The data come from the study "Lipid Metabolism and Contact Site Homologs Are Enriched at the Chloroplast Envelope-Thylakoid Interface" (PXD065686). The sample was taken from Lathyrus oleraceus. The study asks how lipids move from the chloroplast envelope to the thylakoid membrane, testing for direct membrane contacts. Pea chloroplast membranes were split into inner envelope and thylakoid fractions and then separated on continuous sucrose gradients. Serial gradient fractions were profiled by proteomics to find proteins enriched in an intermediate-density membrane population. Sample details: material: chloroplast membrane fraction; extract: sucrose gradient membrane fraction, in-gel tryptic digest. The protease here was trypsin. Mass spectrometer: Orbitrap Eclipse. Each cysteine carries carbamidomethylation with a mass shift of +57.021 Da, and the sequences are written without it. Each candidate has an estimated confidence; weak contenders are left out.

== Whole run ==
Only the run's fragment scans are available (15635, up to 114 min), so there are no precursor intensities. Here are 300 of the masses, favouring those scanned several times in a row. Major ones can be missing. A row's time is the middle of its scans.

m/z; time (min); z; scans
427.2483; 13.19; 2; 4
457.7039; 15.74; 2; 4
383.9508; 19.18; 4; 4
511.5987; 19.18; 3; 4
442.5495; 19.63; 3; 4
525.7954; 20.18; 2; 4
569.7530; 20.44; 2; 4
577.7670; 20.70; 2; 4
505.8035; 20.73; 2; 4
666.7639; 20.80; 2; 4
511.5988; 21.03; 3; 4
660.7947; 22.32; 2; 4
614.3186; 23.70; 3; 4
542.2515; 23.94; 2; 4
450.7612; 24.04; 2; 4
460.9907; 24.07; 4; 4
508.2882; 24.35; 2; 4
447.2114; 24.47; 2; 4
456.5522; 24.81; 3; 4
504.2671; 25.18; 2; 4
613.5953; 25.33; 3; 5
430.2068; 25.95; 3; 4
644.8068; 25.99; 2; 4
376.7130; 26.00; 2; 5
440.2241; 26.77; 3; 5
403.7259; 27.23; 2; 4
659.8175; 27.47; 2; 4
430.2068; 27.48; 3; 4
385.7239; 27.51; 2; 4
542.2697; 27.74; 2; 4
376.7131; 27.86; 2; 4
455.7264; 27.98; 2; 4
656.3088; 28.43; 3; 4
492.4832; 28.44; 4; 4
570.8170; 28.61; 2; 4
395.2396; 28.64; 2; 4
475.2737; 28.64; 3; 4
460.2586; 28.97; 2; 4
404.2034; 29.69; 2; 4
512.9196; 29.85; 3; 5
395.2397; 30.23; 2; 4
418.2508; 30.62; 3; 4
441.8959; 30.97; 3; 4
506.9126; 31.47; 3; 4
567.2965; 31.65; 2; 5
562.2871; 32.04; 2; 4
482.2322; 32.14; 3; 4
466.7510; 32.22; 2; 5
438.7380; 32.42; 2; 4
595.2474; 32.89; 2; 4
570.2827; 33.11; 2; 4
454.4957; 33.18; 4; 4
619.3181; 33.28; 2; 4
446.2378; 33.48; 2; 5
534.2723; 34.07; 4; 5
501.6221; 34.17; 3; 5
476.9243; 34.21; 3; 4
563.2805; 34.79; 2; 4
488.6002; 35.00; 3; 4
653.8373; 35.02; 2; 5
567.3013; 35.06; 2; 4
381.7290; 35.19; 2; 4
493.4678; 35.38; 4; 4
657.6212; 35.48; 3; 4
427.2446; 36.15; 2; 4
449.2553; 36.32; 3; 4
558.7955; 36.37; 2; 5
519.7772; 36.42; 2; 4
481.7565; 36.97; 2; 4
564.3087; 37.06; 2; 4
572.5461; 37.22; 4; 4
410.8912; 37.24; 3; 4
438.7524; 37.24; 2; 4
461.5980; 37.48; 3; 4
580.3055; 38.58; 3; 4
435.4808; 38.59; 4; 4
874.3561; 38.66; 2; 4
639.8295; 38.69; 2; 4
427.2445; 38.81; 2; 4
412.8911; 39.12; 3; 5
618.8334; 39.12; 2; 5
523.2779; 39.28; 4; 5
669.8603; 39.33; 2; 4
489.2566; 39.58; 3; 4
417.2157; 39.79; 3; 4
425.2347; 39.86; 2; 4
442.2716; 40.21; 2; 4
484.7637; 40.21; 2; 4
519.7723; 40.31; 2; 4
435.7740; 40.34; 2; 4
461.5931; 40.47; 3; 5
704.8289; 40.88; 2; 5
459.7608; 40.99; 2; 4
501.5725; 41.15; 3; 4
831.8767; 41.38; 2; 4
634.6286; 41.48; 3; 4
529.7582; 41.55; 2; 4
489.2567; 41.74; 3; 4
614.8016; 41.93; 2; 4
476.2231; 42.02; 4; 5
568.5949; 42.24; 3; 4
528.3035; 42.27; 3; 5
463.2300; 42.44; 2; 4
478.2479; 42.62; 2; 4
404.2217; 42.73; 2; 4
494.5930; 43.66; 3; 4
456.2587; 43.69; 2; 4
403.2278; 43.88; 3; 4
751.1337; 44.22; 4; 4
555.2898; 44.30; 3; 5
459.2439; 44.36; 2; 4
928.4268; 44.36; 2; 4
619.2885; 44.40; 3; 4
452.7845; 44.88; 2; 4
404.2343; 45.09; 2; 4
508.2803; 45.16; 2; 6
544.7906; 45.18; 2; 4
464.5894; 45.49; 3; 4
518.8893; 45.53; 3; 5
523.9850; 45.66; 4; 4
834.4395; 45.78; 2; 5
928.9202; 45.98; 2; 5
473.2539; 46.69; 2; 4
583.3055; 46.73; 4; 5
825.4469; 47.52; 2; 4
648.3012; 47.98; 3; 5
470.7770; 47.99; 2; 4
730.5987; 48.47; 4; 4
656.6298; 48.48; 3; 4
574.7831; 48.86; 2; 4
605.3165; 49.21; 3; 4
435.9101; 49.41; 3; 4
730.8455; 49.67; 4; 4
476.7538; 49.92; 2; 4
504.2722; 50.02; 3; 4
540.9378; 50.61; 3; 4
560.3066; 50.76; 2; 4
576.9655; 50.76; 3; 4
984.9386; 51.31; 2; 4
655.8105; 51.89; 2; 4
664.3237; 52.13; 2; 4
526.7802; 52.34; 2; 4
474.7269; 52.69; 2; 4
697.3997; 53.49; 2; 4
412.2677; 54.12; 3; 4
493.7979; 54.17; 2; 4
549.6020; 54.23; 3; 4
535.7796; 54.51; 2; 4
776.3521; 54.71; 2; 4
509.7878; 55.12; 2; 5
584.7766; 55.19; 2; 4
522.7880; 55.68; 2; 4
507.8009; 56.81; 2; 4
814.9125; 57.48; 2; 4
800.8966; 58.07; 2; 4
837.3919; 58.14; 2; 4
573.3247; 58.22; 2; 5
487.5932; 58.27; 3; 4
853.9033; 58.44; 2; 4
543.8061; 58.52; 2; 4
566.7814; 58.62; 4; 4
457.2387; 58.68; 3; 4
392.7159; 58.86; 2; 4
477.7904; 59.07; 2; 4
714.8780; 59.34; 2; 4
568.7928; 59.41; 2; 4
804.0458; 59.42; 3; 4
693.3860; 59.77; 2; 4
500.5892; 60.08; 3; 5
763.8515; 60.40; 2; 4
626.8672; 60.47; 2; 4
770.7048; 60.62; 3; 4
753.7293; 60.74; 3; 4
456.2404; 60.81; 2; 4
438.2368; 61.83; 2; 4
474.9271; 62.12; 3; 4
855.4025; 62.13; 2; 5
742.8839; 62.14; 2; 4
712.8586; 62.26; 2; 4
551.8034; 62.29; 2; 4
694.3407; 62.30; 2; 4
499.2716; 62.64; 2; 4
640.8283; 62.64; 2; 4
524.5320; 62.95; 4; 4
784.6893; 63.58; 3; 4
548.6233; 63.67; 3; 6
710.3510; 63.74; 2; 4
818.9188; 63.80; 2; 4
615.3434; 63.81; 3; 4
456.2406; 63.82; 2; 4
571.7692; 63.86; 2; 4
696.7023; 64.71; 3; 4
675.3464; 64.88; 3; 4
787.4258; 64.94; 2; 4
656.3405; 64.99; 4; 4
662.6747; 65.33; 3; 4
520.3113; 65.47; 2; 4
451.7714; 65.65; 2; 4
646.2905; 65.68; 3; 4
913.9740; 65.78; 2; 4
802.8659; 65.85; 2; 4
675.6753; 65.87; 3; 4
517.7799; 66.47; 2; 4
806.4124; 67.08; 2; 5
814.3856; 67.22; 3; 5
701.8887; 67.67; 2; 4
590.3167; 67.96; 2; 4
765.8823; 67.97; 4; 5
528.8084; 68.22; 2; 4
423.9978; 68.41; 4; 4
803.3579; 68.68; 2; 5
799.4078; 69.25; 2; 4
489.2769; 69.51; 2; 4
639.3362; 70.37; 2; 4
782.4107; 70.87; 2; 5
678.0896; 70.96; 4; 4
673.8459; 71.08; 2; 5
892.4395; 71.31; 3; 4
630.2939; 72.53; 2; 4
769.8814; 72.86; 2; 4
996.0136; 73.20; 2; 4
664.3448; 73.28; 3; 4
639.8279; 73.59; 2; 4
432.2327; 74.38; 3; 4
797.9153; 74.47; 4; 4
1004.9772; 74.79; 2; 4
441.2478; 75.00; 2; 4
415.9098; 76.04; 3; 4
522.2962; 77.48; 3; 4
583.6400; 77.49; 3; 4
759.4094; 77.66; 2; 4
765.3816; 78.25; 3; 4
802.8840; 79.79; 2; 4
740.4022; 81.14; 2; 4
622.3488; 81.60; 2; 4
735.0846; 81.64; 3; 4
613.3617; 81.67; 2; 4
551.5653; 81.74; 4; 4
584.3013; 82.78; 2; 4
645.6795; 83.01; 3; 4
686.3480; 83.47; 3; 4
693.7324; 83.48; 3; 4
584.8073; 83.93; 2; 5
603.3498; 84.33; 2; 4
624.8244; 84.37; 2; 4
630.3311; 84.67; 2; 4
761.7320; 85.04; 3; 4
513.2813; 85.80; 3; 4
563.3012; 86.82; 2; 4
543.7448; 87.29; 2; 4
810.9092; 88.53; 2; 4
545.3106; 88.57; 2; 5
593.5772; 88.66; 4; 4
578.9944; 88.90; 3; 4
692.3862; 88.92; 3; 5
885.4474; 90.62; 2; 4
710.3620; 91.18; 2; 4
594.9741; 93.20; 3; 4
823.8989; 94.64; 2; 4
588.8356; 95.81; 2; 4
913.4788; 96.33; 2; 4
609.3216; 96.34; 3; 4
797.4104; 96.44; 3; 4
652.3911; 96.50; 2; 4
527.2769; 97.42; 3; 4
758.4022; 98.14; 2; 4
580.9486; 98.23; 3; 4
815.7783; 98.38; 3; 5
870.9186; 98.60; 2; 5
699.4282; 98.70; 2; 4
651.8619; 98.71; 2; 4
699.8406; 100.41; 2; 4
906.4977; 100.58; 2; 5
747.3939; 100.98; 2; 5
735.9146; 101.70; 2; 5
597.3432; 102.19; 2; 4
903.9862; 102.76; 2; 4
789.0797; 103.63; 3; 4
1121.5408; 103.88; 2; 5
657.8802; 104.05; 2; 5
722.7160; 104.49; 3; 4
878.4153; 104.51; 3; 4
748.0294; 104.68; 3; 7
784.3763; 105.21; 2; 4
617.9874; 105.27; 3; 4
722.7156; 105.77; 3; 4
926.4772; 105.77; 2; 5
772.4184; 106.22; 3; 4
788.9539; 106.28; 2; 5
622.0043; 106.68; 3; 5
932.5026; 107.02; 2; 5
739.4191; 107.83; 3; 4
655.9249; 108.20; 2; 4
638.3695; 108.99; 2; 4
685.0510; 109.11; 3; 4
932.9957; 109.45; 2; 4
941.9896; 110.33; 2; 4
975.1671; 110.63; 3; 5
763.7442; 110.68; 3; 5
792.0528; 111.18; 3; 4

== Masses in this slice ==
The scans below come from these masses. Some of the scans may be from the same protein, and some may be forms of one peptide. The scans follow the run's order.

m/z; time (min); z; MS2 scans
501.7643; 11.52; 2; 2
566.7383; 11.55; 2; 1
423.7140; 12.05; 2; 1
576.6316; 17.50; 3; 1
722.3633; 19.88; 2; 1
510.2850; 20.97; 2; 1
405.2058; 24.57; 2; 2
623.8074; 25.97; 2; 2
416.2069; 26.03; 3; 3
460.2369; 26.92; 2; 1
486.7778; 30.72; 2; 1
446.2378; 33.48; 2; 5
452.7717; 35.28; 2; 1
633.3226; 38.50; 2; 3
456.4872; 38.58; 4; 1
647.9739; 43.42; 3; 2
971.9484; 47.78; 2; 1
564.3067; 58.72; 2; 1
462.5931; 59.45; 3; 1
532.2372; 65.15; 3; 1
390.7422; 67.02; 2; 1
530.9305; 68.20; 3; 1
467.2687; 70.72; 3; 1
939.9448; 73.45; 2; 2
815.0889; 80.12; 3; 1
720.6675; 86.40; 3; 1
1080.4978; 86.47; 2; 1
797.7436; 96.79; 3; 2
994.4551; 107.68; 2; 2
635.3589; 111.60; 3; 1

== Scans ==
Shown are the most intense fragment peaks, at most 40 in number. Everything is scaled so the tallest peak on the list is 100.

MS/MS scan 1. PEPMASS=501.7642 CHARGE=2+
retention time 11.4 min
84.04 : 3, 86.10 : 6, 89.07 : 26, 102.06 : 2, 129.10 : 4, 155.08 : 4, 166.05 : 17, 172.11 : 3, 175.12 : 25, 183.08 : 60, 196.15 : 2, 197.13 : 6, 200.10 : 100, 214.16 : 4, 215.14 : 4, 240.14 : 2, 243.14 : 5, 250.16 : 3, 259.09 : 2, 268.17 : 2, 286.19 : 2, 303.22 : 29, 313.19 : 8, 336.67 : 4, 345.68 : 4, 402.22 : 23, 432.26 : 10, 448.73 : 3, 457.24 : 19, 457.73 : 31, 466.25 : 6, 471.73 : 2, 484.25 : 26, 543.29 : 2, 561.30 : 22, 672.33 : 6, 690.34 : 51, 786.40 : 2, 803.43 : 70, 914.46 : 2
Sequence: AQIEEEKR (prob. 99%)
Source protein: Triose phosphate/phosphate translocator, chloroplastic (P21727)
Marked peaks:
175.12	y1
303.22	y2
432.26	y3
561.30	y4
690.34	y5
345.68	y5(2+)
803.43	y6
402.22	y6(2+)
466.25	y7(2+)
200.10	b2
313.19	b3
286.19	y2-17
543.29	y4-18
672.33	y5-18
336.67	y5-18(2+)
786.40	y6-17
914.46	y7-17
457.24	y7-18(2+)
457.73	y7-17(2+)
183.08	b2-17
172.11	a2
215.14	int. IE-28
243.14	int. IE
259.09	int. EE
84.04	imm(E-18)
86.10	imm(L/I)
102.06	imm(E)

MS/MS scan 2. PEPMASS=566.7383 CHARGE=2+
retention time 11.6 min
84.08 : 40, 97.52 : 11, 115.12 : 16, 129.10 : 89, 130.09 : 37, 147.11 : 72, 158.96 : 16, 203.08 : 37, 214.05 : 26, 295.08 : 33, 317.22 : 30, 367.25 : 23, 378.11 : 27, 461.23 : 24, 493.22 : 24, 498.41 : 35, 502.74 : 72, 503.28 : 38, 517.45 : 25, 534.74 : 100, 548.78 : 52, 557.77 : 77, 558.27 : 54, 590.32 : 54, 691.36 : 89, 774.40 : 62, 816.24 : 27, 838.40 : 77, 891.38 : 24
Sequence: MASM(ox)M(ox)VDSTK (prob. 50%)
Source protein: Cytochrome P450 (KIW84_050164, A0A9D5AE91), if the peptide is right
Marked peaks:
147.11	y1
203.08	b2
129.10	y1-18
130.09	y1-17
534.74	p-64(2+)
84.08	imm(K-17)

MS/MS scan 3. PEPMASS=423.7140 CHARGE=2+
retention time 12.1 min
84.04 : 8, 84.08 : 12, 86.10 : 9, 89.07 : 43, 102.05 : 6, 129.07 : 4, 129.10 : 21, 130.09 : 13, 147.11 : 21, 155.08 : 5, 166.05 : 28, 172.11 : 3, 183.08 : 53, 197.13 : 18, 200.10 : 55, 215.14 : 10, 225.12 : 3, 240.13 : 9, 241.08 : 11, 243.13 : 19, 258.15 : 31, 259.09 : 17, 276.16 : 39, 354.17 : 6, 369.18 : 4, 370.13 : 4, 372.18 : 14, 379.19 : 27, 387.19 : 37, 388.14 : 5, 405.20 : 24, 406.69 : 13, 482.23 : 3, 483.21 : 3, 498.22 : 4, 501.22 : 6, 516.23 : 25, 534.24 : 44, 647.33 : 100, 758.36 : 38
Compared with scan 1, the neutral mass is about 156.10 Da lighter. Shared peaks include that scan's b2. Shifted by that mass: scan 1's y2 to 147.11 (y1 here), y3 to 276.16 (y2 here), y4 to 405.20 (y3 here), y5 to 534.24 (y4 here), y6 to 647.33 (y5 here).
Sequence: AQIEEEK (prob. 99%)
Source protein: Triose phosphate/phosphate translocator, chloroplastic (P21727)
Marked peaks:
147.11	y1
276.16	y2
405.20	y3
534.24	y4
647.33	y5
200.10	b2
129.10	y1-18
130.09	y1-17
258.15	y2-18
387.19	y3-18
516.23	y4-18
758.36	y6-17
379.19	y6-18(2+)
183.08	b2-17
172.11	a2
215.14	int. IE-28
225.12	int. IE-18
241.08	int. EE-18
243.13	int. IE
259.09	int. EE
354.17	int. IEE-18
370.13	int. EEE-18
372.18	int. IEE
388.14	int. EEE
501.22	int. IEEE
84.04	imm(E-18)
84.08	imm(K-17)
86.10	imm(L/I)
102.05	imm(E)

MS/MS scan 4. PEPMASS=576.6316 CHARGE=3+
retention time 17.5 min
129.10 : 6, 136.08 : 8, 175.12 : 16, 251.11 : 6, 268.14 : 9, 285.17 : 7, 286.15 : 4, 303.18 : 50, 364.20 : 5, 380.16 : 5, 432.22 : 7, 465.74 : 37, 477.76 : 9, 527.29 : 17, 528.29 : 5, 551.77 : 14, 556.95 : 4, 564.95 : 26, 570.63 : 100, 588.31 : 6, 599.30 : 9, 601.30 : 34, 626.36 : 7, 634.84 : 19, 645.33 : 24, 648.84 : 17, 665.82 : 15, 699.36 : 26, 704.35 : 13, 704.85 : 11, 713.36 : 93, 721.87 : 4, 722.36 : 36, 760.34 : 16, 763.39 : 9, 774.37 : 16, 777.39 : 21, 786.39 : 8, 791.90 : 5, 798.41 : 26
Sequence: QRLEVGDREGGVEQR (prob. 99%)
Source protein: Protein TIC110, chloroplastic (TIC110, O24303)
Marked peaks:
175.12	y1
303.18	y2
432.22	y3
588.31	y5
645.33	y6
774.37	y7
465.74	y8(2+)
551.77	y10(2+)
601.30	y11(2+)
665.82	y12(2+)
722.36	y13(2+)
285.17	b2
527.29	b4
626.36	b5
798.41	b7
477.76	b8(2+)
599.30	b11(2+)
648.84	b12(2+)
713.36	b13(2+)
777.39	b14(2+)
286.15	y2-17
791.90	y14-17(2+)
268.14	b2-17
704.35	b13-18(2+)
704.85	b13-17(2+)
570.63	p-18(3+)

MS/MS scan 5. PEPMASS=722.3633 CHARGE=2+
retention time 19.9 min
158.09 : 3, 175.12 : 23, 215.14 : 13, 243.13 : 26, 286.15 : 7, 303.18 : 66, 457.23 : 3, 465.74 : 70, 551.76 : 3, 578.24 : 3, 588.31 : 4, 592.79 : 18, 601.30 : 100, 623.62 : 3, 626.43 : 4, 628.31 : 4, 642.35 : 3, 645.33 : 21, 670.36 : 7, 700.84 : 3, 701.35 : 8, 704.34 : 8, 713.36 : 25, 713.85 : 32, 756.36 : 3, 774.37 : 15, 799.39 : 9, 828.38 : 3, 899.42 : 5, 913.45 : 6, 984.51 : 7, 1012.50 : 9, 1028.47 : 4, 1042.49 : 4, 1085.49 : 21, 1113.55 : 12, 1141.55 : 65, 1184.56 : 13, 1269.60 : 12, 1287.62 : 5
Against scan 4, the neutral mass is about 284.16 Da lighter. Shared peaks include that scan's y1, y2, y5, y6, y7, y8(2+), y10(2+) and y11(2+). Shifted by that mass: that scan's b4 to 243.13 (b2 here).
Sequence: LEVGDREGGVEQR (prob. 99%)
Source protein: Protein TIC110, chloroplastic (TIC110, O24303)
Marked peaks:
175.12	y1
303.18	y2
588.31	y5
645.33	y6
774.37	y7
465.74	y8(2+)
551.76	y10(2+)
601.30	y11(2+)
243.13	b2
670.36	b6
799.39	b7
913.45	b9
1012.50	b10
1141.55	b11
1269.60	b12
158.09	y1-17
286.15	y2-17
628.31	y6-17
756.36	y7-18
1028.47	y9-17
1085.49	y10-17
1184.56	y11-17
592.79	y11-17(2+)
215.14	a2
984.51	a10
1113.55	a11
713.36	p-18(2+)
713.85	p-17(2+)

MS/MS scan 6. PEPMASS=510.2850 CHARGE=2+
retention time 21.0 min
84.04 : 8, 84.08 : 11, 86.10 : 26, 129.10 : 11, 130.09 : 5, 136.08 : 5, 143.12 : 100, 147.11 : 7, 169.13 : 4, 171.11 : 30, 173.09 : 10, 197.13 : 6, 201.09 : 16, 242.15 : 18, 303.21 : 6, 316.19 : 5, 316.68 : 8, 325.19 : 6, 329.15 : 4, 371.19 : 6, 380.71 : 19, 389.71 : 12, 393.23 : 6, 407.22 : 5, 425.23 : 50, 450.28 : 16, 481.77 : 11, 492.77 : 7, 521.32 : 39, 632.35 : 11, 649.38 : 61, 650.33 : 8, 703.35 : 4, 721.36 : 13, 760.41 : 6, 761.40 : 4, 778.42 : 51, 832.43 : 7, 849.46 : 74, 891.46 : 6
Sequence: GLAEQAFRK (prob. 99%)
Source protein: Protein TIC110, chloroplastic (TIC110, O24303)
Marked peaks:
147.11	y1
303.21	y2
450.28	y3
521.32	y4
649.38	y5
325.19	y5(2+)
778.42	y6
389.71	y6(2+)
849.46	y7
425.23	y7(2+)
481.77	y8(2+)
171.11	b2
242.15	b3
371.19	b4
129.10	y1-18
130.09	y1-17
632.35	y5-17
316.68	y5-17(2+)
760.41	y6-18
761.40	y6-17
380.71	y6-18(2+)
832.43	y7-17
143.12	a2
173.09	int. AE-28
201.09	int. AE
329.15	int. AEQ
84.04	imm(E-18)
84.08	imm(K-17)
86.10	imm(L/I)

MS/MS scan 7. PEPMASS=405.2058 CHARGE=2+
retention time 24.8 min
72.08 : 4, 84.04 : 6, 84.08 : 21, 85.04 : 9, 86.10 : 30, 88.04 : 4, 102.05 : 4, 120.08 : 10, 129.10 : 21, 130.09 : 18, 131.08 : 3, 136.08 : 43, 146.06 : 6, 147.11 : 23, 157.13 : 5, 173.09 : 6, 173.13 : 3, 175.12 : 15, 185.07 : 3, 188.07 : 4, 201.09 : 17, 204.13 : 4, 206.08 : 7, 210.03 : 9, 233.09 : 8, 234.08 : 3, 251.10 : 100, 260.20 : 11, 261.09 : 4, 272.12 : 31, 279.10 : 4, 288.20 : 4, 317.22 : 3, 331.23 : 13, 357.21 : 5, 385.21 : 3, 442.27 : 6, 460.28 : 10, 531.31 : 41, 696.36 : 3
Sequence: DYAEAIK (prob. 99%)
Source protein: ribulose-phosphate 3-epimerase (Q8S4X2)
Marked peaks:
147.11	y1
260.20	y2
331.23	y3
460.28	y4
531.31	y5
279.10	b2
129.10	y1-18
130.09	y1-17
442.27	y4-18
261.09	b2-18
88.04	a1
251.10	a2
173.09	int. AE-28
201.09	int. AE
272.12	int. AEA
385.21	int. AEAI
84.04	imm(E-18)
84.08	imm(K-17)
86.10	imm(L/I)
102.05	imm(E)
136.08	imm(Y)

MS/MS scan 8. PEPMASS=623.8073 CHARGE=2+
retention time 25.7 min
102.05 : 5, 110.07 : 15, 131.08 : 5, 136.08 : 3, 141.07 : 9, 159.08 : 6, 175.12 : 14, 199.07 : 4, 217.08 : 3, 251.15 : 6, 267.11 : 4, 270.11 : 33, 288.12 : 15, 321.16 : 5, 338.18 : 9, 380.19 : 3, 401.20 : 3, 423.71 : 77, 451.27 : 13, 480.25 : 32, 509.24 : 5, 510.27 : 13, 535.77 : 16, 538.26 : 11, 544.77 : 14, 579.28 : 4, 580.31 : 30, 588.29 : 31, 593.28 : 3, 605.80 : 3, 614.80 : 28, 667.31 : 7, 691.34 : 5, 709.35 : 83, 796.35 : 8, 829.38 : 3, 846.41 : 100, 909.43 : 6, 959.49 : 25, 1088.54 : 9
Sequence: ASELHEEIYR (prob. 99%)
Source protein: Protein TIC110, chloroplastic (TIC110, O24303)
Marked peaks:
175.12	y1
338.18	y2
451.27	y3
580.31	y4
709.35	y5
846.41	y6
423.71	y6(2+)
959.49	y7
480.25	y7(2+)
1088.54	y8
544.77	y8(2+)
588.29	y9(2+)
159.08	b2
288.12	b3
401.20	b4
538.26	b5
667.31	b6
796.35	b7
909.43	b8
321.16	y2-17
691.34	y5-18
829.38	y6-17
535.77	y8-18(2+)
579.28	y9-18(2+)
141.07	b2-18
270.11	b3-18
131.08	a2
510.27	a5
614.80	p-18(2+)
199.07	int. SE-18
217.08	int. SE
251.15	int. LH
267.11	int. HE
380.19	int. ELH
509.24	int. ELHE
102.05	imm(E)
110.07	imm(H)
136.08	imm(Y)

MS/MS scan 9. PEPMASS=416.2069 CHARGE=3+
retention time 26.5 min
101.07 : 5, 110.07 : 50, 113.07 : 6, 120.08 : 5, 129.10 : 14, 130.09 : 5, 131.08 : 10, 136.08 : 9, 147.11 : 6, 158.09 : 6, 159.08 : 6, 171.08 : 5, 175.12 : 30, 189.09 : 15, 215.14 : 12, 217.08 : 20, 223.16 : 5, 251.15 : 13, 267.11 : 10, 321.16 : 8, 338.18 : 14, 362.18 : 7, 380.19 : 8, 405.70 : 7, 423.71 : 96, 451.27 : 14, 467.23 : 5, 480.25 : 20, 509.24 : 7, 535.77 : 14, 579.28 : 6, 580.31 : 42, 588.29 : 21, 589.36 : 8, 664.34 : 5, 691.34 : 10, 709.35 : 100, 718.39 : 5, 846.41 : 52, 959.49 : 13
The same neutral mass as scan 8, at another charge. Recurring here: scan 8's y3, y4, y5, y6, y6(2+), y7, y7(2+) and y9(2+).
Sequence: ASELHEEIYR (prob. 99%)
Source protein: Protein TIC110, chloroplastic (TIC110, O24303)
Marked peaks:
175.12	y1
338.18	y2
451.27	y3
580.31	y4
709.35	y5
846.41	y6
423.71	y6(2+)
959.49	y7
480.25	y7(2+)
588.29	y9(2+)
159.08	b2
158.09	y1-17
321.16	y2-17
691.34	y5-18
535.77	y8-18(2+)
579.28	y9-18(2+)
131.08	a2
189.09	int. SE-28
217.08	int. SE
223.16	int. LH-28
251.15	int. LH
267.11	int. HE
362.18	int. ELH-18
380.19	int. ELH
467.23	int. SELH
509.24	int. ELHE
110.07	imm(H)
136.08	imm(Y)

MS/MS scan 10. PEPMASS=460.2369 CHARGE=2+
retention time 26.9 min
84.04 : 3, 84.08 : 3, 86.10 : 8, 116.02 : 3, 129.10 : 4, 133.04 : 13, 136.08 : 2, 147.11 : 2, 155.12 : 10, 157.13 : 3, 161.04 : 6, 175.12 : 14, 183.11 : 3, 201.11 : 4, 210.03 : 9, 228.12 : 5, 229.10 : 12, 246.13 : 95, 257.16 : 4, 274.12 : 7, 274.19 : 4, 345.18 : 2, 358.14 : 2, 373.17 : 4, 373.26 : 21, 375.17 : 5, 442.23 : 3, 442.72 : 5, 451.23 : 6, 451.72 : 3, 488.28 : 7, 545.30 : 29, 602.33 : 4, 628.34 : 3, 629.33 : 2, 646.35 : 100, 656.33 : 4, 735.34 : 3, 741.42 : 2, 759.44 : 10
Sequence: CLTGDVVR (prob. 99%)
Source protein: Protein TIC110, chloroplastic (TIC110, O24303)
Marked peaks:
175.12	y1
274.19	y2
373.26	y3
488.28	y4
545.30	y5
646.35	y6
759.44	y7
274.12	b2
375.17	b3
257.16	y2-17
628.34	y6-18
629.33	y6-17
741.42	y7-18
133.04	a1
246.13	a2
451.23	p-18(2+)
451.72	p-17(2+)
373.17	int. TGDV
86.10	imm(L/I)

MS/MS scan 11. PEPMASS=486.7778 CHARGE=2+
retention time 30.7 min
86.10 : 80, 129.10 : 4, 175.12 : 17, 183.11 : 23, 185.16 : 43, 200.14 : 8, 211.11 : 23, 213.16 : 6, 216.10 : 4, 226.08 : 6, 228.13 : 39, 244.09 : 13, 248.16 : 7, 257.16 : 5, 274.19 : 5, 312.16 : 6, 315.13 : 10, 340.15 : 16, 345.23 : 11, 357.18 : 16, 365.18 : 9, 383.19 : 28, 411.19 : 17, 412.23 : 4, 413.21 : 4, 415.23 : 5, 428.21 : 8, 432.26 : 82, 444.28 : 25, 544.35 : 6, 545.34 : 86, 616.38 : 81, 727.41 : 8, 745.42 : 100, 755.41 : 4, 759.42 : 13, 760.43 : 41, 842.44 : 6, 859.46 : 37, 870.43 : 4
Sequence: LNEAISAVR (prob. 99%)
Source protein: DUF6821 domain-containing protein (KIW84_012363, A0A9D5BHD1)
Marked peaks:
175.12	y1
274.19	y2
345.23	y3
432.26	y4
545.34	y5
616.38	y6
745.42	y7
859.46	y8
228.13	b2
357.18	b3
428.21	b4
257.16	y2-17
415.23	y4-17
727.41	y7-18
842.44	y8-17
211.11	b2-17
340.15	b3-17
411.19	b4-17
200.14	a2
216.10	int. NE-28
226.08	int. NE-18
244.09	int. NE
315.13	int. NEA
86.10	imm(L/I)

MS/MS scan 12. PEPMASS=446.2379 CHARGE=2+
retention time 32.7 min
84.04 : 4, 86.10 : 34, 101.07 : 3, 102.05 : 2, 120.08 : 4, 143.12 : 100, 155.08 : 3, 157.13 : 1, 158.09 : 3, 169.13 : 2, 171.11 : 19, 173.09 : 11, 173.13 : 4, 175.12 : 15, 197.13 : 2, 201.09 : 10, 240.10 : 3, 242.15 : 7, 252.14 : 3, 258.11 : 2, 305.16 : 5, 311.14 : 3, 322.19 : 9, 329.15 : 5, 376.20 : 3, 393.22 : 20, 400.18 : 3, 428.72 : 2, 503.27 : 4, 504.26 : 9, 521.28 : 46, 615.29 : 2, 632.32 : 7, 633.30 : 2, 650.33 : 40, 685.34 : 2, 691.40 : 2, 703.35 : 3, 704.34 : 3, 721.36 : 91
Against scan 6, the neutral mass is about 128.09 Da lighter. The peaks in common include that scan's b2 and b3. Moved by the same mass: scan 6's y2 to 175.12 (y1 here), y3 to 322.19 (y2 here), y4 to 393.22 (y3 here), y5 to 521.28 (y4 here), y6 to 650.33 (y5 here).
Sequence: GLAEQAFR (prob. 99%)
Source protein: Protein TIC110, chloroplastic (TIC110, O24303)
Marked peaks:
175.12	y1
322.19	y2
393.22	y3
521.28	y4
650.33	y5
721.36	y6
171.11	b2
242.15	b3
158.09	y1-17
305.16	y2-17
376.20	y3-17
503.27	y4-18
504.26	y4-17
632.32	y5-18
633.30	y5-17
703.35	y6-18
704.34	y6-17
143.12	a2
173.09	int. AE-28
201.09	int. AE
240.10	int. EQ-18
258.11	int. EQ
311.14	int. AEQ-18
329.15	int. AEQ
400.18	int. AEQA
84.04	imm(E-18)
86.10	imm(L/I)
101.07	imm(Q)
102.05	imm(E)
120.08	imm(F)

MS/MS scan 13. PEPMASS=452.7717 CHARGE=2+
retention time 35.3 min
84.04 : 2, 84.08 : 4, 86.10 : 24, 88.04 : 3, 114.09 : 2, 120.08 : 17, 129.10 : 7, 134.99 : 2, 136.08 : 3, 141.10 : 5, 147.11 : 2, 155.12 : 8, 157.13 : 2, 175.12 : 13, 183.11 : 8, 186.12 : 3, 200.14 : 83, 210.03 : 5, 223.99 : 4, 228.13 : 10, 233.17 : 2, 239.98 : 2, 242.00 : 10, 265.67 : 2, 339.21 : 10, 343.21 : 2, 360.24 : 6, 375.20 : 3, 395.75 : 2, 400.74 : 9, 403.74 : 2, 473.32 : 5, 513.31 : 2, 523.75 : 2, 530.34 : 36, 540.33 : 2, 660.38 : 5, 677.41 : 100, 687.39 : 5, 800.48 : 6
Sequence: NIFGLGKR (prob. 99%)
Source protein: Protein TIC110, chloroplastic (TIC110, O24303)
Marked peaks:
175.12	y1
360.24	y3
473.32	y4
530.34	y5
265.67	y5(2+)
677.41	y6
339.21	y6(2+)
395.75	y7(2+)
228.13	b2
375.20	b3
343.21	y3-17
513.31	y5-17
660.38	y6-17
200.14	a2
186.12	int. GK
84.08	imm(K-17)
86.10	imm(L/I)
120.08	imm(F)

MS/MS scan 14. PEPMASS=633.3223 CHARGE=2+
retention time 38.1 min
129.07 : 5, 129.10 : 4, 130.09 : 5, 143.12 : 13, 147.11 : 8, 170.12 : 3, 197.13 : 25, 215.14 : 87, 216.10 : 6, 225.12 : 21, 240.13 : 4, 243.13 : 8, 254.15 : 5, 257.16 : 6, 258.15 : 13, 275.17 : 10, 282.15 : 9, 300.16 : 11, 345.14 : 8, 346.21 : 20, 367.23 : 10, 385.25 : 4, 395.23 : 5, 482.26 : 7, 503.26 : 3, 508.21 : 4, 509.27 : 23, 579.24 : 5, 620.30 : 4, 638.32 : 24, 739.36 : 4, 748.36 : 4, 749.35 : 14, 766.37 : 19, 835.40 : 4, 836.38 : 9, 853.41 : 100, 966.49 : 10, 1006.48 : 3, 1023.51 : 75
Sequence: EIGLSQEYAQK (prob. 99%)
Source protein: Protein TIC110, chloroplastic (TIC110, O24303)
Marked peaks:
147.11	y1
275.17	y2
346.21	y3
509.27	y4
638.32	y5
766.37	y6
853.41	y7
966.49	y8
1023.51	y9
243.13	b2
300.16	b3
129.10	y1-18
130.09	y1-17
257.16	y2-18
258.15	y2-17
620.30	y5-18
748.36	y6-18
749.35	y6-17
835.40	y7-18
836.38	y7-17
1006.48	y9-17
503.26	y9-18(2+)
225.12	b2-18
282.15	b3-18
395.23	b4-18
482.26	b5-18
739.36	b7-18
215.14	a2
216.10	int. SQ
345.14	int. SQE
508.21	int. SQEY

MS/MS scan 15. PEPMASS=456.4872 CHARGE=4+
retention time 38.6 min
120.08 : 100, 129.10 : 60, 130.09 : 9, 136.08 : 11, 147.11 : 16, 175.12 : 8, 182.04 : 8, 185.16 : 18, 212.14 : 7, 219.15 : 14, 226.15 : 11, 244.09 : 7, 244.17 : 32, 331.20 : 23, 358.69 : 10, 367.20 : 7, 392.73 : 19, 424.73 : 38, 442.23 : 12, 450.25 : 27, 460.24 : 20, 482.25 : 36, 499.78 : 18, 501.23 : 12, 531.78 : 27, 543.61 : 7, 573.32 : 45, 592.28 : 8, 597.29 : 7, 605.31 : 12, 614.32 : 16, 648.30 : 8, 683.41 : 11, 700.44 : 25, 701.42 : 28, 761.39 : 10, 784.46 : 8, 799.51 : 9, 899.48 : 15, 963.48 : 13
Sequence: IKENEFVDM(ox)KIESPK (prob. 99%)
Source protein: DUF6821 domain-containing protein (KIW84_012363, A0A9D5BHD1)
Marked peaks:
147.11	y1
244.17	y2
331.20	y3
460.24	y4
573.32	y5
701.42	y6
424.73	y7(2+)
963.48	y8
482.25	y8(2+)
531.78	y9(2+)
605.31	y10(2+)
614.32	b5
761.39	b6
129.10	y1-18
130.09	y1-17
226.15	y2-18
442.23	y4-18
683.41	y6-18
784.46	y7-64
392.73	y7-64(2+)
899.48	y8-64
450.25	y8-64(2+)
499.78	y9-64(2+)
597.29	b5-17
244.09	int. EN
501.23	int. KENE
120.08	imm(F)

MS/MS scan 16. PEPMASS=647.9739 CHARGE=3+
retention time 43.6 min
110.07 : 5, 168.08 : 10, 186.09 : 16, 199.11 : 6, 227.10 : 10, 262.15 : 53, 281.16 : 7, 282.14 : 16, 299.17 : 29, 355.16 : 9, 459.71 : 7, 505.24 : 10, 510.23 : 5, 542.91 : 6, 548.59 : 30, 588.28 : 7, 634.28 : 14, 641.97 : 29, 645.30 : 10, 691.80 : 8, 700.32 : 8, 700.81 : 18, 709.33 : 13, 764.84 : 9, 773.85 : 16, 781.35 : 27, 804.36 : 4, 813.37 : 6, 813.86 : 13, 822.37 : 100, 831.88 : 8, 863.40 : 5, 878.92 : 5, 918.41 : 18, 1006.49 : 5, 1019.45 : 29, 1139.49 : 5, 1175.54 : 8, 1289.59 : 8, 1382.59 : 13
Sequence: QGLPEQNGVTHFEAGDSR (prob. 99%)
Source protein: Photosystem I reaction center subunit V, chloroplastic (KIW84_056487, A0A9D4WYF2)
Marked peaks:
262.15	y2
505.24	y5
634.28	y6
781.35	y7
918.41	y8
459.71	y8(2+)
1019.45	y9
510.23	y9(2+)
1175.54	y11
588.28	y11(2+)
1289.59	y12
645.30	y12(2+)
709.33	y13(2+)
773.85	y14(2+)
822.37	y15(2+)
548.59	y15(3+)
878.92	y16(2+)
186.09	b2
299.17	b3
700.32	y13-18(2+)
700.81	y13-17(2+)
764.84	y14-18(2+)
813.37	y15-18(2+)
813.86	y15-17(2+)
168.08	b2-18
281.16	b3-18
282.14	b3-17
1006.49	b10-18
831.88	b16-18(2+)
641.97	p-18(3+)
199.11	int. PE-28
227.10	int. PE
355.16	int. PEQ
110.07	imm(H)

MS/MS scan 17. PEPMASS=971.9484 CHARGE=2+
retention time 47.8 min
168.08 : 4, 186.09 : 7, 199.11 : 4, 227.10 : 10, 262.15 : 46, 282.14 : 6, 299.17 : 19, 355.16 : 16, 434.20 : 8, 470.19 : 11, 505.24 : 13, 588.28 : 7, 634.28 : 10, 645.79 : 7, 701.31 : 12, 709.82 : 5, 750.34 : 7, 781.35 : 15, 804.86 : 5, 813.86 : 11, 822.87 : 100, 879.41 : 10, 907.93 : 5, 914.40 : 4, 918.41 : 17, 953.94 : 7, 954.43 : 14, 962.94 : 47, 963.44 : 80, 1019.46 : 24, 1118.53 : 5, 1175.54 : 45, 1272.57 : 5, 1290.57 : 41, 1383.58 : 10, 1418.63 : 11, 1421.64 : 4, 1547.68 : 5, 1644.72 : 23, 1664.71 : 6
Relative to scan 16, the neutral mass is about 0.98 Da heavier. Recurring here: scan 16's y2, y5, y6, y7, y8, y9, y11 and y11(2+). Moved by the same mass, divided by the ion's charge: scan 16's y12 to 1290.57, y12(2+) to 645.79, y13(2+) to 709.82, y15(2+) to 822.87, y16(2+) to 879.41.
Sequence: QGLPEQN(deam)GVTHFEAGDSR (prob. 99%)
Source protein: Photosystem I reaction center subunit V, chloroplastic (KIW84_056487, A0A9D4WYF2)
Marked peaks:
262.15	y2
434.20	y4
505.24	y5
634.28	y6
781.35	y7
918.41	y8
1019.46	y9
1118.53	y10
1175.54	y11
588.28	y11(2+)
1290.57	y12
645.79	y12(2+)
1418.63	y13
709.82	y13(2+)
1547.68	y14
1644.72	y15
822.87	y15(2+)
879.41	y16(2+)
186.09	b2
299.17	b3
1272.57	y12-18
701.31	y13-17(2+)
813.86	y15-18(2+)
168.08	b2-18
282.14	b3-17
750.34	b7-18
1421.64	b13-17
1664.71	b16-17
962.94	p-18(2+)
963.44	p-17(2+)
199.11	int. PE-28
227.10	int. PE
355.16	int. PEQ
470.19	int. PEQN(deam)

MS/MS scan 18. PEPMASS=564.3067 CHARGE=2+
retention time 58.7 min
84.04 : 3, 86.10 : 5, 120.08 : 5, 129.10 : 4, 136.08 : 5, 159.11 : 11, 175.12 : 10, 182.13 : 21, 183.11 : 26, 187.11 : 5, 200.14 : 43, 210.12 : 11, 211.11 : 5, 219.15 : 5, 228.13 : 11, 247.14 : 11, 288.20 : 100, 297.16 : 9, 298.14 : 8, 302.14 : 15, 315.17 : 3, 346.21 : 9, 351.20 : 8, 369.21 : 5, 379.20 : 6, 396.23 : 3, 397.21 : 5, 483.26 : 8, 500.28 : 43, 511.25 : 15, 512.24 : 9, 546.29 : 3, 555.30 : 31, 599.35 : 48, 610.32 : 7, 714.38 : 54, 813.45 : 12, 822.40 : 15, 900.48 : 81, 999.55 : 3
Sequence: QVSVDVPDIR (prob. 99%)
Source protein: a variant or close relative of ATP-dependent zinc metalloprotease FTSH 2 (KIW84_072256, A0A9D4ZU44)
Marked peaks:
175.12	y1
288.20	y2
500.28	y4
599.35	y5
714.38	y6
813.45	y7
900.48	y8
999.55	y9
228.13	b2
315.17	b3
483.26	y4-17
210.12	b2-18
211.11	b2-17
297.16	b3-18
298.14	b3-17
396.23	b4-18
397.21	b4-17
511.25	b5-18
512.24	b5-17
610.32	b6-18
822.40	b8-18
200.14	a2
555.30	p-18(2+)
159.11	int. VS-28
187.11	int. VS
302.14	int. SVD
84.04	imm(Q-17)
86.10	imm(L/I)

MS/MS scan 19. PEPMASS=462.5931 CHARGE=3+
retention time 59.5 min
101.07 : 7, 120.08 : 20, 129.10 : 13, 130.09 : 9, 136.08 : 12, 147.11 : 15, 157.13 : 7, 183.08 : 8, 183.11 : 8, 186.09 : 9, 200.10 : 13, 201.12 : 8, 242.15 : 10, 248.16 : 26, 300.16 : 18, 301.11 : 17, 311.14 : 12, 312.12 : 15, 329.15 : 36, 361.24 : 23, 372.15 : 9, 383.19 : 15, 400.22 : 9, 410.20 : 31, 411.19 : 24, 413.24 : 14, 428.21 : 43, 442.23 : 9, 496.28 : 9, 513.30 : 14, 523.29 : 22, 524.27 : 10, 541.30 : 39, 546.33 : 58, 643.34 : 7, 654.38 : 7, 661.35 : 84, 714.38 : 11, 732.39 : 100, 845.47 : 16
Sequence: QAEVLLADGQLTK (prob. 70%); or QAEVILADGQLTK (prob. 25%)
Source protein: Protein TIC110, chloroplastic (TIC110, O24303)
Marked peaks, taking the likeliest candidate:
147.11	y1
248.16	y2
361.24	y3
546.33	y5
661.35	y6
732.39	y7
845.47	y8
200.10	b2
329.15	b3
428.21	b4
541.30	b5
654.38	b6
129.10	y1-18
130.09	y1-17
643.34	y6-18
714.38	y7-18
183.08	b2-17
311.14	b3-18
312.12	b3-17
410.20	b4-18
411.19	b4-17
523.29	b5-18
524.27	b5-17
101.07	a1
400.22	a4
513.30	a5
186.09	int. GQ
242.15	int. QL
300.16	int. AEV
301.11	int. DGQ
372.15	int. ADGQ
413.24	int. AEVL

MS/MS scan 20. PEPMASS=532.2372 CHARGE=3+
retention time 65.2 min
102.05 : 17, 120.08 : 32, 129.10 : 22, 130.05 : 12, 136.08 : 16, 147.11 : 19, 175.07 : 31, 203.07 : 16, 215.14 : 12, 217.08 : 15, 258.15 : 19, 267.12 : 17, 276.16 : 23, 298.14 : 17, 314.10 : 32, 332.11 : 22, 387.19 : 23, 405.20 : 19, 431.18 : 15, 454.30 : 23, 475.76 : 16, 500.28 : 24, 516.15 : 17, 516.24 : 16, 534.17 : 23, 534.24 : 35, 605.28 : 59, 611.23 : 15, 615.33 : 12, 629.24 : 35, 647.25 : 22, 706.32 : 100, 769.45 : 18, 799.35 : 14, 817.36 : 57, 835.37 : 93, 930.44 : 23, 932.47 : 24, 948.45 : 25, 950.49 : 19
Sequence: DSEDSLLETAEEEK (prob. 99%)
Source protein: Protein TIC110, chloroplastic (TIC110, O24303)
Marked peaks:
147.11	y1
276.16	y2
405.20	y3
534.24	y4
605.28	y5
706.32	y6
835.37	y7
948.45	y8
203.07	b2
332.11	b3
534.17	b5
647.25	b6
129.10	y1-18
258.15	y2-18
387.19	y3-18
817.36	y7-18
930.44	y8-18
314.10	b3-18
516.15	b5-18
629.24	b6-18
175.07	a2
217.08	int. SE
431.18	int. ETAE
102.05	imm(E)

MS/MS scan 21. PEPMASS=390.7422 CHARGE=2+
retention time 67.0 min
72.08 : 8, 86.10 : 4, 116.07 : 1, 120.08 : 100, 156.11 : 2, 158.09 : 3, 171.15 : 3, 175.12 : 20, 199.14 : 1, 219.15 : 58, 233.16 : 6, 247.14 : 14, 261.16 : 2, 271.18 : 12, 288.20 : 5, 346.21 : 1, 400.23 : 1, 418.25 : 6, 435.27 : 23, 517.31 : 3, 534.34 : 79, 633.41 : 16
Sequence: unidentified

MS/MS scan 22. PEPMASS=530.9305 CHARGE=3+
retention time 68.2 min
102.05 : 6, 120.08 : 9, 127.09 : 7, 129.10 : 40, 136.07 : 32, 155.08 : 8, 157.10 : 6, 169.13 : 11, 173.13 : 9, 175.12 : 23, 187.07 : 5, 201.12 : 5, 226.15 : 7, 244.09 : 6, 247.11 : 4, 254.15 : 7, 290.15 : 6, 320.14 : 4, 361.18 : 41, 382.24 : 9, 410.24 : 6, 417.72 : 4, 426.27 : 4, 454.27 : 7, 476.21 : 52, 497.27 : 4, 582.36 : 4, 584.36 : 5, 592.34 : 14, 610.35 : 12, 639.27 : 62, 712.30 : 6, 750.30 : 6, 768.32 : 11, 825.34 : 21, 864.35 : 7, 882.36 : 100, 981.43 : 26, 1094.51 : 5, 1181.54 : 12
Sequence: GVGPVSLVGGEYDADR (prob. 99%)
Source protein: Protein TIC110, chloroplastic (TIC110, O24303)
Marked peaks:
175.12	y1
290.15	y2
361.18	y3
476.21	y4
639.27	y5
320.14	y5(2+)
768.32	y6
825.34	y7
882.36	y8
981.43	y9
1094.51	y10
1181.54	y11
157.10	b2
410.24	b5
497.27	b6
610.35	b7
750.30	y6-18
864.35	y8-18
592.34	b7-18
129.10	a2
382.24	a5
582.36	a7
127.09	int. GP-28
155.08	int. GP
173.13	int. SL-28
187.07	int. GE
201.12	int. SL
244.09	int. GGE
254.15	int. VGP
102.05	imm(E)
136.07	imm(Y)

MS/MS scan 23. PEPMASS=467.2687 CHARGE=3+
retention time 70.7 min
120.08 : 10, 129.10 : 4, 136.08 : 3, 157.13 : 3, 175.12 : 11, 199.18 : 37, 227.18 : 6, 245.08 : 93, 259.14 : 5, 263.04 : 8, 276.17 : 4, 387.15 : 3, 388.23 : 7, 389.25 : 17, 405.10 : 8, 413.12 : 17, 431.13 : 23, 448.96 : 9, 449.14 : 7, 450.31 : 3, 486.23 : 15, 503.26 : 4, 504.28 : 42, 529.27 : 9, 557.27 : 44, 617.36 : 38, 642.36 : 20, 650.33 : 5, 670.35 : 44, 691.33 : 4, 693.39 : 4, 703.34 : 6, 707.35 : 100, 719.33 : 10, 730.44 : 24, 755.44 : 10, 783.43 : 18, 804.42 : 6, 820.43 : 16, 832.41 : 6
Sequence: REAEAILLDITR (prob. 99%)
Source protein: Protein TIC110, chloroplastic (TIC110, O24303)
Marked peaks:
175.12	y1
276.17	y2
389.25	y3
504.28	y4
617.36	y5
730.44	y6
486.23	b4
557.27	b5
670.35	b6
783.43	b7
259.14	y2-17
529.27	a5
642.36	a6
755.44	a7

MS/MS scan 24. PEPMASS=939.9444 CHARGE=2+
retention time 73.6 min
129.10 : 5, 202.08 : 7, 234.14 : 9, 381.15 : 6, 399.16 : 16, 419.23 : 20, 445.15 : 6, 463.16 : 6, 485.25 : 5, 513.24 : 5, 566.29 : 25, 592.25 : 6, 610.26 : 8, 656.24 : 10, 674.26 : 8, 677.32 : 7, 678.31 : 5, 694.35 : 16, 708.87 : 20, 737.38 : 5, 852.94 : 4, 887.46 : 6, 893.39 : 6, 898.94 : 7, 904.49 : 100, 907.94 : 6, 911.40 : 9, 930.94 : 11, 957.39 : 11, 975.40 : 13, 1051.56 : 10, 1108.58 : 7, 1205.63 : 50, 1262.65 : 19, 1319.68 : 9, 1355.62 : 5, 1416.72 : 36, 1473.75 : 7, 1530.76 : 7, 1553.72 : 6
Sequence: SGGM(ox)GGPGGPGFPLQFGQSK (prob. 99%)
Source protein: ATP-dependent zinc metalloprotease FTSH 2 (KIW84_072256, A0A9D4ZU44)
Marked peaks:
234.14	y2
419.23	y4
566.29	y5
694.35	y6
904.49	y8
1051.56	y9
1108.58	y10
1205.63	y11
1262.65	y12
1319.68	y13
1416.72	y14
708.87	y14(2+)
1473.75	y15
737.38	y15(2+)
1530.76	y16
202.08	b3
463.16	b6
674.26	b9
975.40	b12
129.10	y1-18
677.32	y6-17
887.46	y8-17
399.16	b6-64
445.15	b6-18
610.26	b9-64
656.24	b9-18
911.40	b12-64
957.39	b12-18
907.94	p-64(2+)
930.94	p-18(2+)
513.24	int. PGGPGF

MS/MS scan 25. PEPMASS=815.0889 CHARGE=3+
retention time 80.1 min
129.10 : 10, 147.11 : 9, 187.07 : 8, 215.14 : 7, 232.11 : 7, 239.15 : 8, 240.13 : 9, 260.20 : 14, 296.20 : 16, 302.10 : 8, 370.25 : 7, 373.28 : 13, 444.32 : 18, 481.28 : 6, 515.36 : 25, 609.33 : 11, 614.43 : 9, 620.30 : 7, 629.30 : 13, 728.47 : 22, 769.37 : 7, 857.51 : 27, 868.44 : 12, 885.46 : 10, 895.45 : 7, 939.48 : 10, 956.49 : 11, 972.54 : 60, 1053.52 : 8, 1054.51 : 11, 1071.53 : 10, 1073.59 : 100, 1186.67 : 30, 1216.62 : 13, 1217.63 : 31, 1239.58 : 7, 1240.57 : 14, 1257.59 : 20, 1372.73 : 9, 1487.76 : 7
Sequence: QKLQQCVADGELTDENVAALLK (prob. 99%)
Source protein: Protein TIC110, chloroplastic (TIC110, O24303)
Marked peaks:
147.11	y1
260.20	y2
373.28	y3
444.32	y4
515.36	y5
614.43	y6
728.47	y7
857.51	y8
972.54	y9
1073.59	y10
1186.67	y11
1372.73	y13
1487.76	y14
370.25	b3
885.46	b7
1071.53	b9
1257.59	b11
629.30	b11(2+)
129.10	y1-18
239.15	b2-18
240.13	b2-17
481.28	b4-17
609.33	b5-17
769.37	b6-17
868.44	b7-17
939.48	b8-17
1053.52	b9-18
1054.51	b9-17
1239.58	b11-18
1240.57	b11-17
620.30	b11-18(2+)
187.07	int. AD
215.14	int. LT
302.10	int. DGE

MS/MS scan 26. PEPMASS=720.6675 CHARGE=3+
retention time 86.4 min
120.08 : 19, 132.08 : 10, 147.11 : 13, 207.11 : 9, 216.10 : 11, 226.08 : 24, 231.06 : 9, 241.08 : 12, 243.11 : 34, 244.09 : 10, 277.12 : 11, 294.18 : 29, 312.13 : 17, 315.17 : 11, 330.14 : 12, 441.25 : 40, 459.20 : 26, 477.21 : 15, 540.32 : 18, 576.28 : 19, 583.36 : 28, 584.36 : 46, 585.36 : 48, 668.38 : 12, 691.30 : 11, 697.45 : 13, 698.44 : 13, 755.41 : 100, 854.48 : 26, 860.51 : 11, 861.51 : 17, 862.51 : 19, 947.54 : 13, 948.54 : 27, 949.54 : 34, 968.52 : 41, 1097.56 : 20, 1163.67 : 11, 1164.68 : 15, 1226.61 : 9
Sequence: NQSFVDDQEENVSQVFFK (prob. 99%)
Source protein: DUF6821 domain-containing protein (KIW84_012363, A0A9D5BHD1)
Marked peaks:
147.11	y1
294.18	y2
441.25	y3
540.32	y4
668.38	y5
755.41	y6
854.48	y7
968.52	y8
1097.56	y9
1226.61	y10
243.11	b2
330.14	b3
477.21	b4
576.28	b5
691.30	b6
226.08	b2-17
312.13	b3-18
459.20	b4-18
216.10	int. QS
231.06	int. DD
244.09	int. DQ
315.17	int. VSQ
120.08	imm(F)

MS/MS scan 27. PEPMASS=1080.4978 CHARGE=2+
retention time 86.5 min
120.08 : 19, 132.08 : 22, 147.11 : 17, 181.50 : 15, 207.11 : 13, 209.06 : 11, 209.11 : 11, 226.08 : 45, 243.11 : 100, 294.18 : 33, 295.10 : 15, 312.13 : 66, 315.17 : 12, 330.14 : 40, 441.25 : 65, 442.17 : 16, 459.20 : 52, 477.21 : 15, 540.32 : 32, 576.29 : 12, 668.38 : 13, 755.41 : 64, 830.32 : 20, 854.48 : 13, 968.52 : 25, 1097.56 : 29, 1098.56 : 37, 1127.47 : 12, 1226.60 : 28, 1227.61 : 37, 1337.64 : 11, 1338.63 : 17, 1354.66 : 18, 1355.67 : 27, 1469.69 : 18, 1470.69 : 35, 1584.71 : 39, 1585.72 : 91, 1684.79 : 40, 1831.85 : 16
The same neutral mass as scan 26, in a different charge state and at about the same time. The peaks in common include that scan's y3, y4, y5, y6, y7, y8, y9 and y10.
Sequence: NQSFVDDQEENVSQVFFK (prob. 99%)
Source protein: DUF6821 domain-containing protein (KIW84_012363, A0A9D5BHD1)
Marked peaks:
147.11	y1
294.18	y2
441.25	y3
540.32	y4
668.38	y5
755.41	y6
854.48	y7
968.52	y8
1097.56	y9
1226.60	y10
1354.66	y11
1469.69	y12
1584.71	y13
243.11	b2
330.14	b3
477.21	b4
1337.64	y11-17
226.08	b2-17
312.13	b3-18
459.20	b4-18
315.17	int. VSQ
120.08	imm(F)
1098.56	y9+i
1227.61	y10+i
1355.67	y11+i

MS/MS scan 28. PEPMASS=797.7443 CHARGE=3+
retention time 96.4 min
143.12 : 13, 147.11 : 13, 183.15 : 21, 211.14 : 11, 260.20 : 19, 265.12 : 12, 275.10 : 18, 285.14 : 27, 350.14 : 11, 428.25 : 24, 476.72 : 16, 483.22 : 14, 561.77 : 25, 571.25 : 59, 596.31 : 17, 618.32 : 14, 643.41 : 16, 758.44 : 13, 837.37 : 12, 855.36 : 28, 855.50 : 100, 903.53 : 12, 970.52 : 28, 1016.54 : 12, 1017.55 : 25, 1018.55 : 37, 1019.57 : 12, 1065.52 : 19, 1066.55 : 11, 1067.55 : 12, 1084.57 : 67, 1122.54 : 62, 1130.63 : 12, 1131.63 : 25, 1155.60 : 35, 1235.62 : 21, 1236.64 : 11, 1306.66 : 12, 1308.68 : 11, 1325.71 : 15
Sequence: not identified
A peptide near this m/z would explain some peaks: FHPGGPFDPLGLANDPDQAAILK, 3+, precursor 797.41. Ions: y1 147.11, y2 260.20, b2 285.14, y6 643.41, y7 758.44, y8 855.50, y9 970.52, b10 1065.52, y10 1084.57, b11 1122.54, y11 1155.60, b12 1235.62, b13 1306.66, y13 1325.71

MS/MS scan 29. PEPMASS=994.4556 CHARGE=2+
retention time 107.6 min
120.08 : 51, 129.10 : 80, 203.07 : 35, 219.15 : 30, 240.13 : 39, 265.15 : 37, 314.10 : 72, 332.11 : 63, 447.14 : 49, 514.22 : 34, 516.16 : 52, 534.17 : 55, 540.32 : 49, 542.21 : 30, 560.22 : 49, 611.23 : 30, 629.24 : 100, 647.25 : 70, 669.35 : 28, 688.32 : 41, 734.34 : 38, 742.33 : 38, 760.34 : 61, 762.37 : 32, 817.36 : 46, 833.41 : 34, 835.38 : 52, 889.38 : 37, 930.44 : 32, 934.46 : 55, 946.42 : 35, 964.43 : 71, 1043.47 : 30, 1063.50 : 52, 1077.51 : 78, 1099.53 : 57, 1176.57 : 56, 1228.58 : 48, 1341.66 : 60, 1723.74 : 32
Relative to scan 20, this peptide measures about 393.21 Da heavier. The peaks in common include that scan's b2, b3, b5 and b6. Moved by the same mass: scan 20's y1 to 540.32 (y4 here), y2 to 669.35 (y5 here), y6 to 1099.53 (y9 here), y7 to 1228.58 (y10 here), y8 to 1341.66 (y11 here).
Sequence: DSEDSLLETAEEEKFVF (prob. 99%)
Source protein: Protein TIC110, chloroplastic (TIC110, O24303)
Marked peaks:
265.15	y2
540.32	y4
669.35	y5
1099.53	y9
1228.58	y10
1341.66	y11
203.07	b2
332.11	b3
447.14	b4
534.17	b5
647.25	b6
760.34	b7
889.38	b8
1723.74	b15
314.10	b3-18
516.16	b5-18
629.24	b6-18
742.33	b7-18
120.08	imm(F)

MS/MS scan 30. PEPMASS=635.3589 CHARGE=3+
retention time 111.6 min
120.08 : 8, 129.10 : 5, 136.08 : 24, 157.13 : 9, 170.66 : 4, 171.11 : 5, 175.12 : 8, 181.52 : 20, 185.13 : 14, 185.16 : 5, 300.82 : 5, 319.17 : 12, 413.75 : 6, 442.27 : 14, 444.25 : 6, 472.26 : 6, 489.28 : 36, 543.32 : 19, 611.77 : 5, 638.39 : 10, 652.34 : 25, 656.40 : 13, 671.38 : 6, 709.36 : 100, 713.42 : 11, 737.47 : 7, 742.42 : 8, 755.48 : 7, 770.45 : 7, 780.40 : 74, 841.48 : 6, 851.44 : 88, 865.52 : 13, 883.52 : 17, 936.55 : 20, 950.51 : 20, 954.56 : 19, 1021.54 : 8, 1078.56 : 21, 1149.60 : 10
Sequence: LATSAVIVAGAVAAGYGLGSR (prob. 99%)
Source protein: Protein TIC110, chloroplastic (TIC110, O24303)
Marked peaks:
175.12	y1
319.17	y3
489.28	y5
652.34	y6
709.36	y7
780.40	y8
851.44	y9
950.51	y10
1021.54	y11
1078.56	y12
1149.60	y13
185.13	b2
444.25	b5
543.32	b6
656.40	b7
883.52	b10
954.56	b11
638.39	b7-18
865.52	b10-18
936.55	b11-18
157.13	a2
171.11	int. AV
136.08	imm(Y)

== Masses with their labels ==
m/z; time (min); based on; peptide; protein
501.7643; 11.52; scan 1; AQIEEEKR; Triose phosphate/phosphate translocator, chloroplastic (P21727)
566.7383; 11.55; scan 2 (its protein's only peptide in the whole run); MASM(ox)M(ox)VDSTK (only a guess); Cytochrome P450 (A0A9D5AE91), if the peptide is right (rests on one peptide)
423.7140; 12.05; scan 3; AQIEEEK; Triose phosphate/phosphate translocator, chloroplastic (P21727)
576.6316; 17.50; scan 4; QRLEVGDREGGVEQR; TIC110
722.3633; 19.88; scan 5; LEVGDREGGVEQR; TIC110
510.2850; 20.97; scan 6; GLAEQAFRK; TIC110
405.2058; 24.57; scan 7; DYAEAIK; ribulose-phosphate 3-epimerase (Q8S4X2)
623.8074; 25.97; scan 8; ASELHEEIYR; TIC110
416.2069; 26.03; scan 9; ASELHEEIYR; TIC110
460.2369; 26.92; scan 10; CLTGDVVR; TIC110
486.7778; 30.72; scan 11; LNEAISAVR; DUF6821 domain-containing protein (A0A9D5BHD1)
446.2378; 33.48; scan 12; GLAEQAFR; TIC110
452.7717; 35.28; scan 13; NIFGLGKR; TIC110
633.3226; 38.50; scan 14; EIGLSQEYAQK; TIC110
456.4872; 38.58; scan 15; IKENEFVDM(ox)KIESPK; DUF6821 domain-containing protein (A0A9D5BHD1)
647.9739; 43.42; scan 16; QGLPEQNGVTHFEAGDSR; Photosystem I reaction center subunit V, chloroplastic (A0A9D4WYF2)
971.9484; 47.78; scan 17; QGLPEQN(deam)GVTHFEAGDSR; Photosystem I reaction center subunit V, chloroplastic (A0A9D4WYF2)
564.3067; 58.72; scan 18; QVSVDVPDIR; a variant or close relative of ATP-dependent zinc metalloprotease FTSH 2 (A0A9D4ZU44)
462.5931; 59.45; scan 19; QAEVLLADGQLTK (I or L uncertain); TIC110
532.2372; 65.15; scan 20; DSEDSLLETAEEEK; TIC110
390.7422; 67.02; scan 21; unlabelled; -
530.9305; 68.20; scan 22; GVGPVSLVGGEYDADR; TIC110
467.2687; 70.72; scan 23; REAEAILLDITR; TIC110
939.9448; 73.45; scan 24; SGGM(ox)GGPGGPGFPLQFGQSK; ATP-dependent zinc metalloprotease FTSH 2 (A0A9D4ZU44)
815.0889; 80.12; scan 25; QKLQQCVADGELTDENVAALLK; TIC110
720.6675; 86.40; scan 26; NQSFVDDQEENVSQVFFK; DUF6821 domain-containing protein (A0A9D5BHD1)
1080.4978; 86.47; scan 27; NQSFVDDQEENVSQVFFK; DUF6821 domain-containing protein (A0A9D5BHD1)
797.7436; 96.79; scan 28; unlabelled; -
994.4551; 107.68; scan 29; DSEDSLLETAEEEKFVF; TIC110
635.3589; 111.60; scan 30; LATSAVIVAGAVAAGYGLGSR; TIC110

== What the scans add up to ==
- Scans 1 and 3: 2 peptides of Triose phosphate/phosphate translocator, chloroplastic (P21727). These scans cover residues 390-397 of its 402 residues.
- Scans 4, 5, 6, 8, 9, 10, 12, 13, 14, 19, 20, 22, 23, 25, 29 and 30: 15 peptides of Protein TIC110, chloroplastic (TIC110, O24303). These scans cover residues 74-94, 225-239, 384-399, 434-452, 492-523, 711-718, 757-778, 790-800 and 980-996 of its 996 residues.
- Scans 11, 15, 26 and 27: 3 peptides of DUF6821 domain-containing protein (KIW84_012363, A0A9D5BHD1). These scans cover residues 57-89 and 188-196 of its 215 residues.
- Scans 18 and 24: 2 peptides of ATP-dependent zinc metalloprotease FTSH 2 (KIW84_072256, A0A9D4ZU44) or of its close relatives.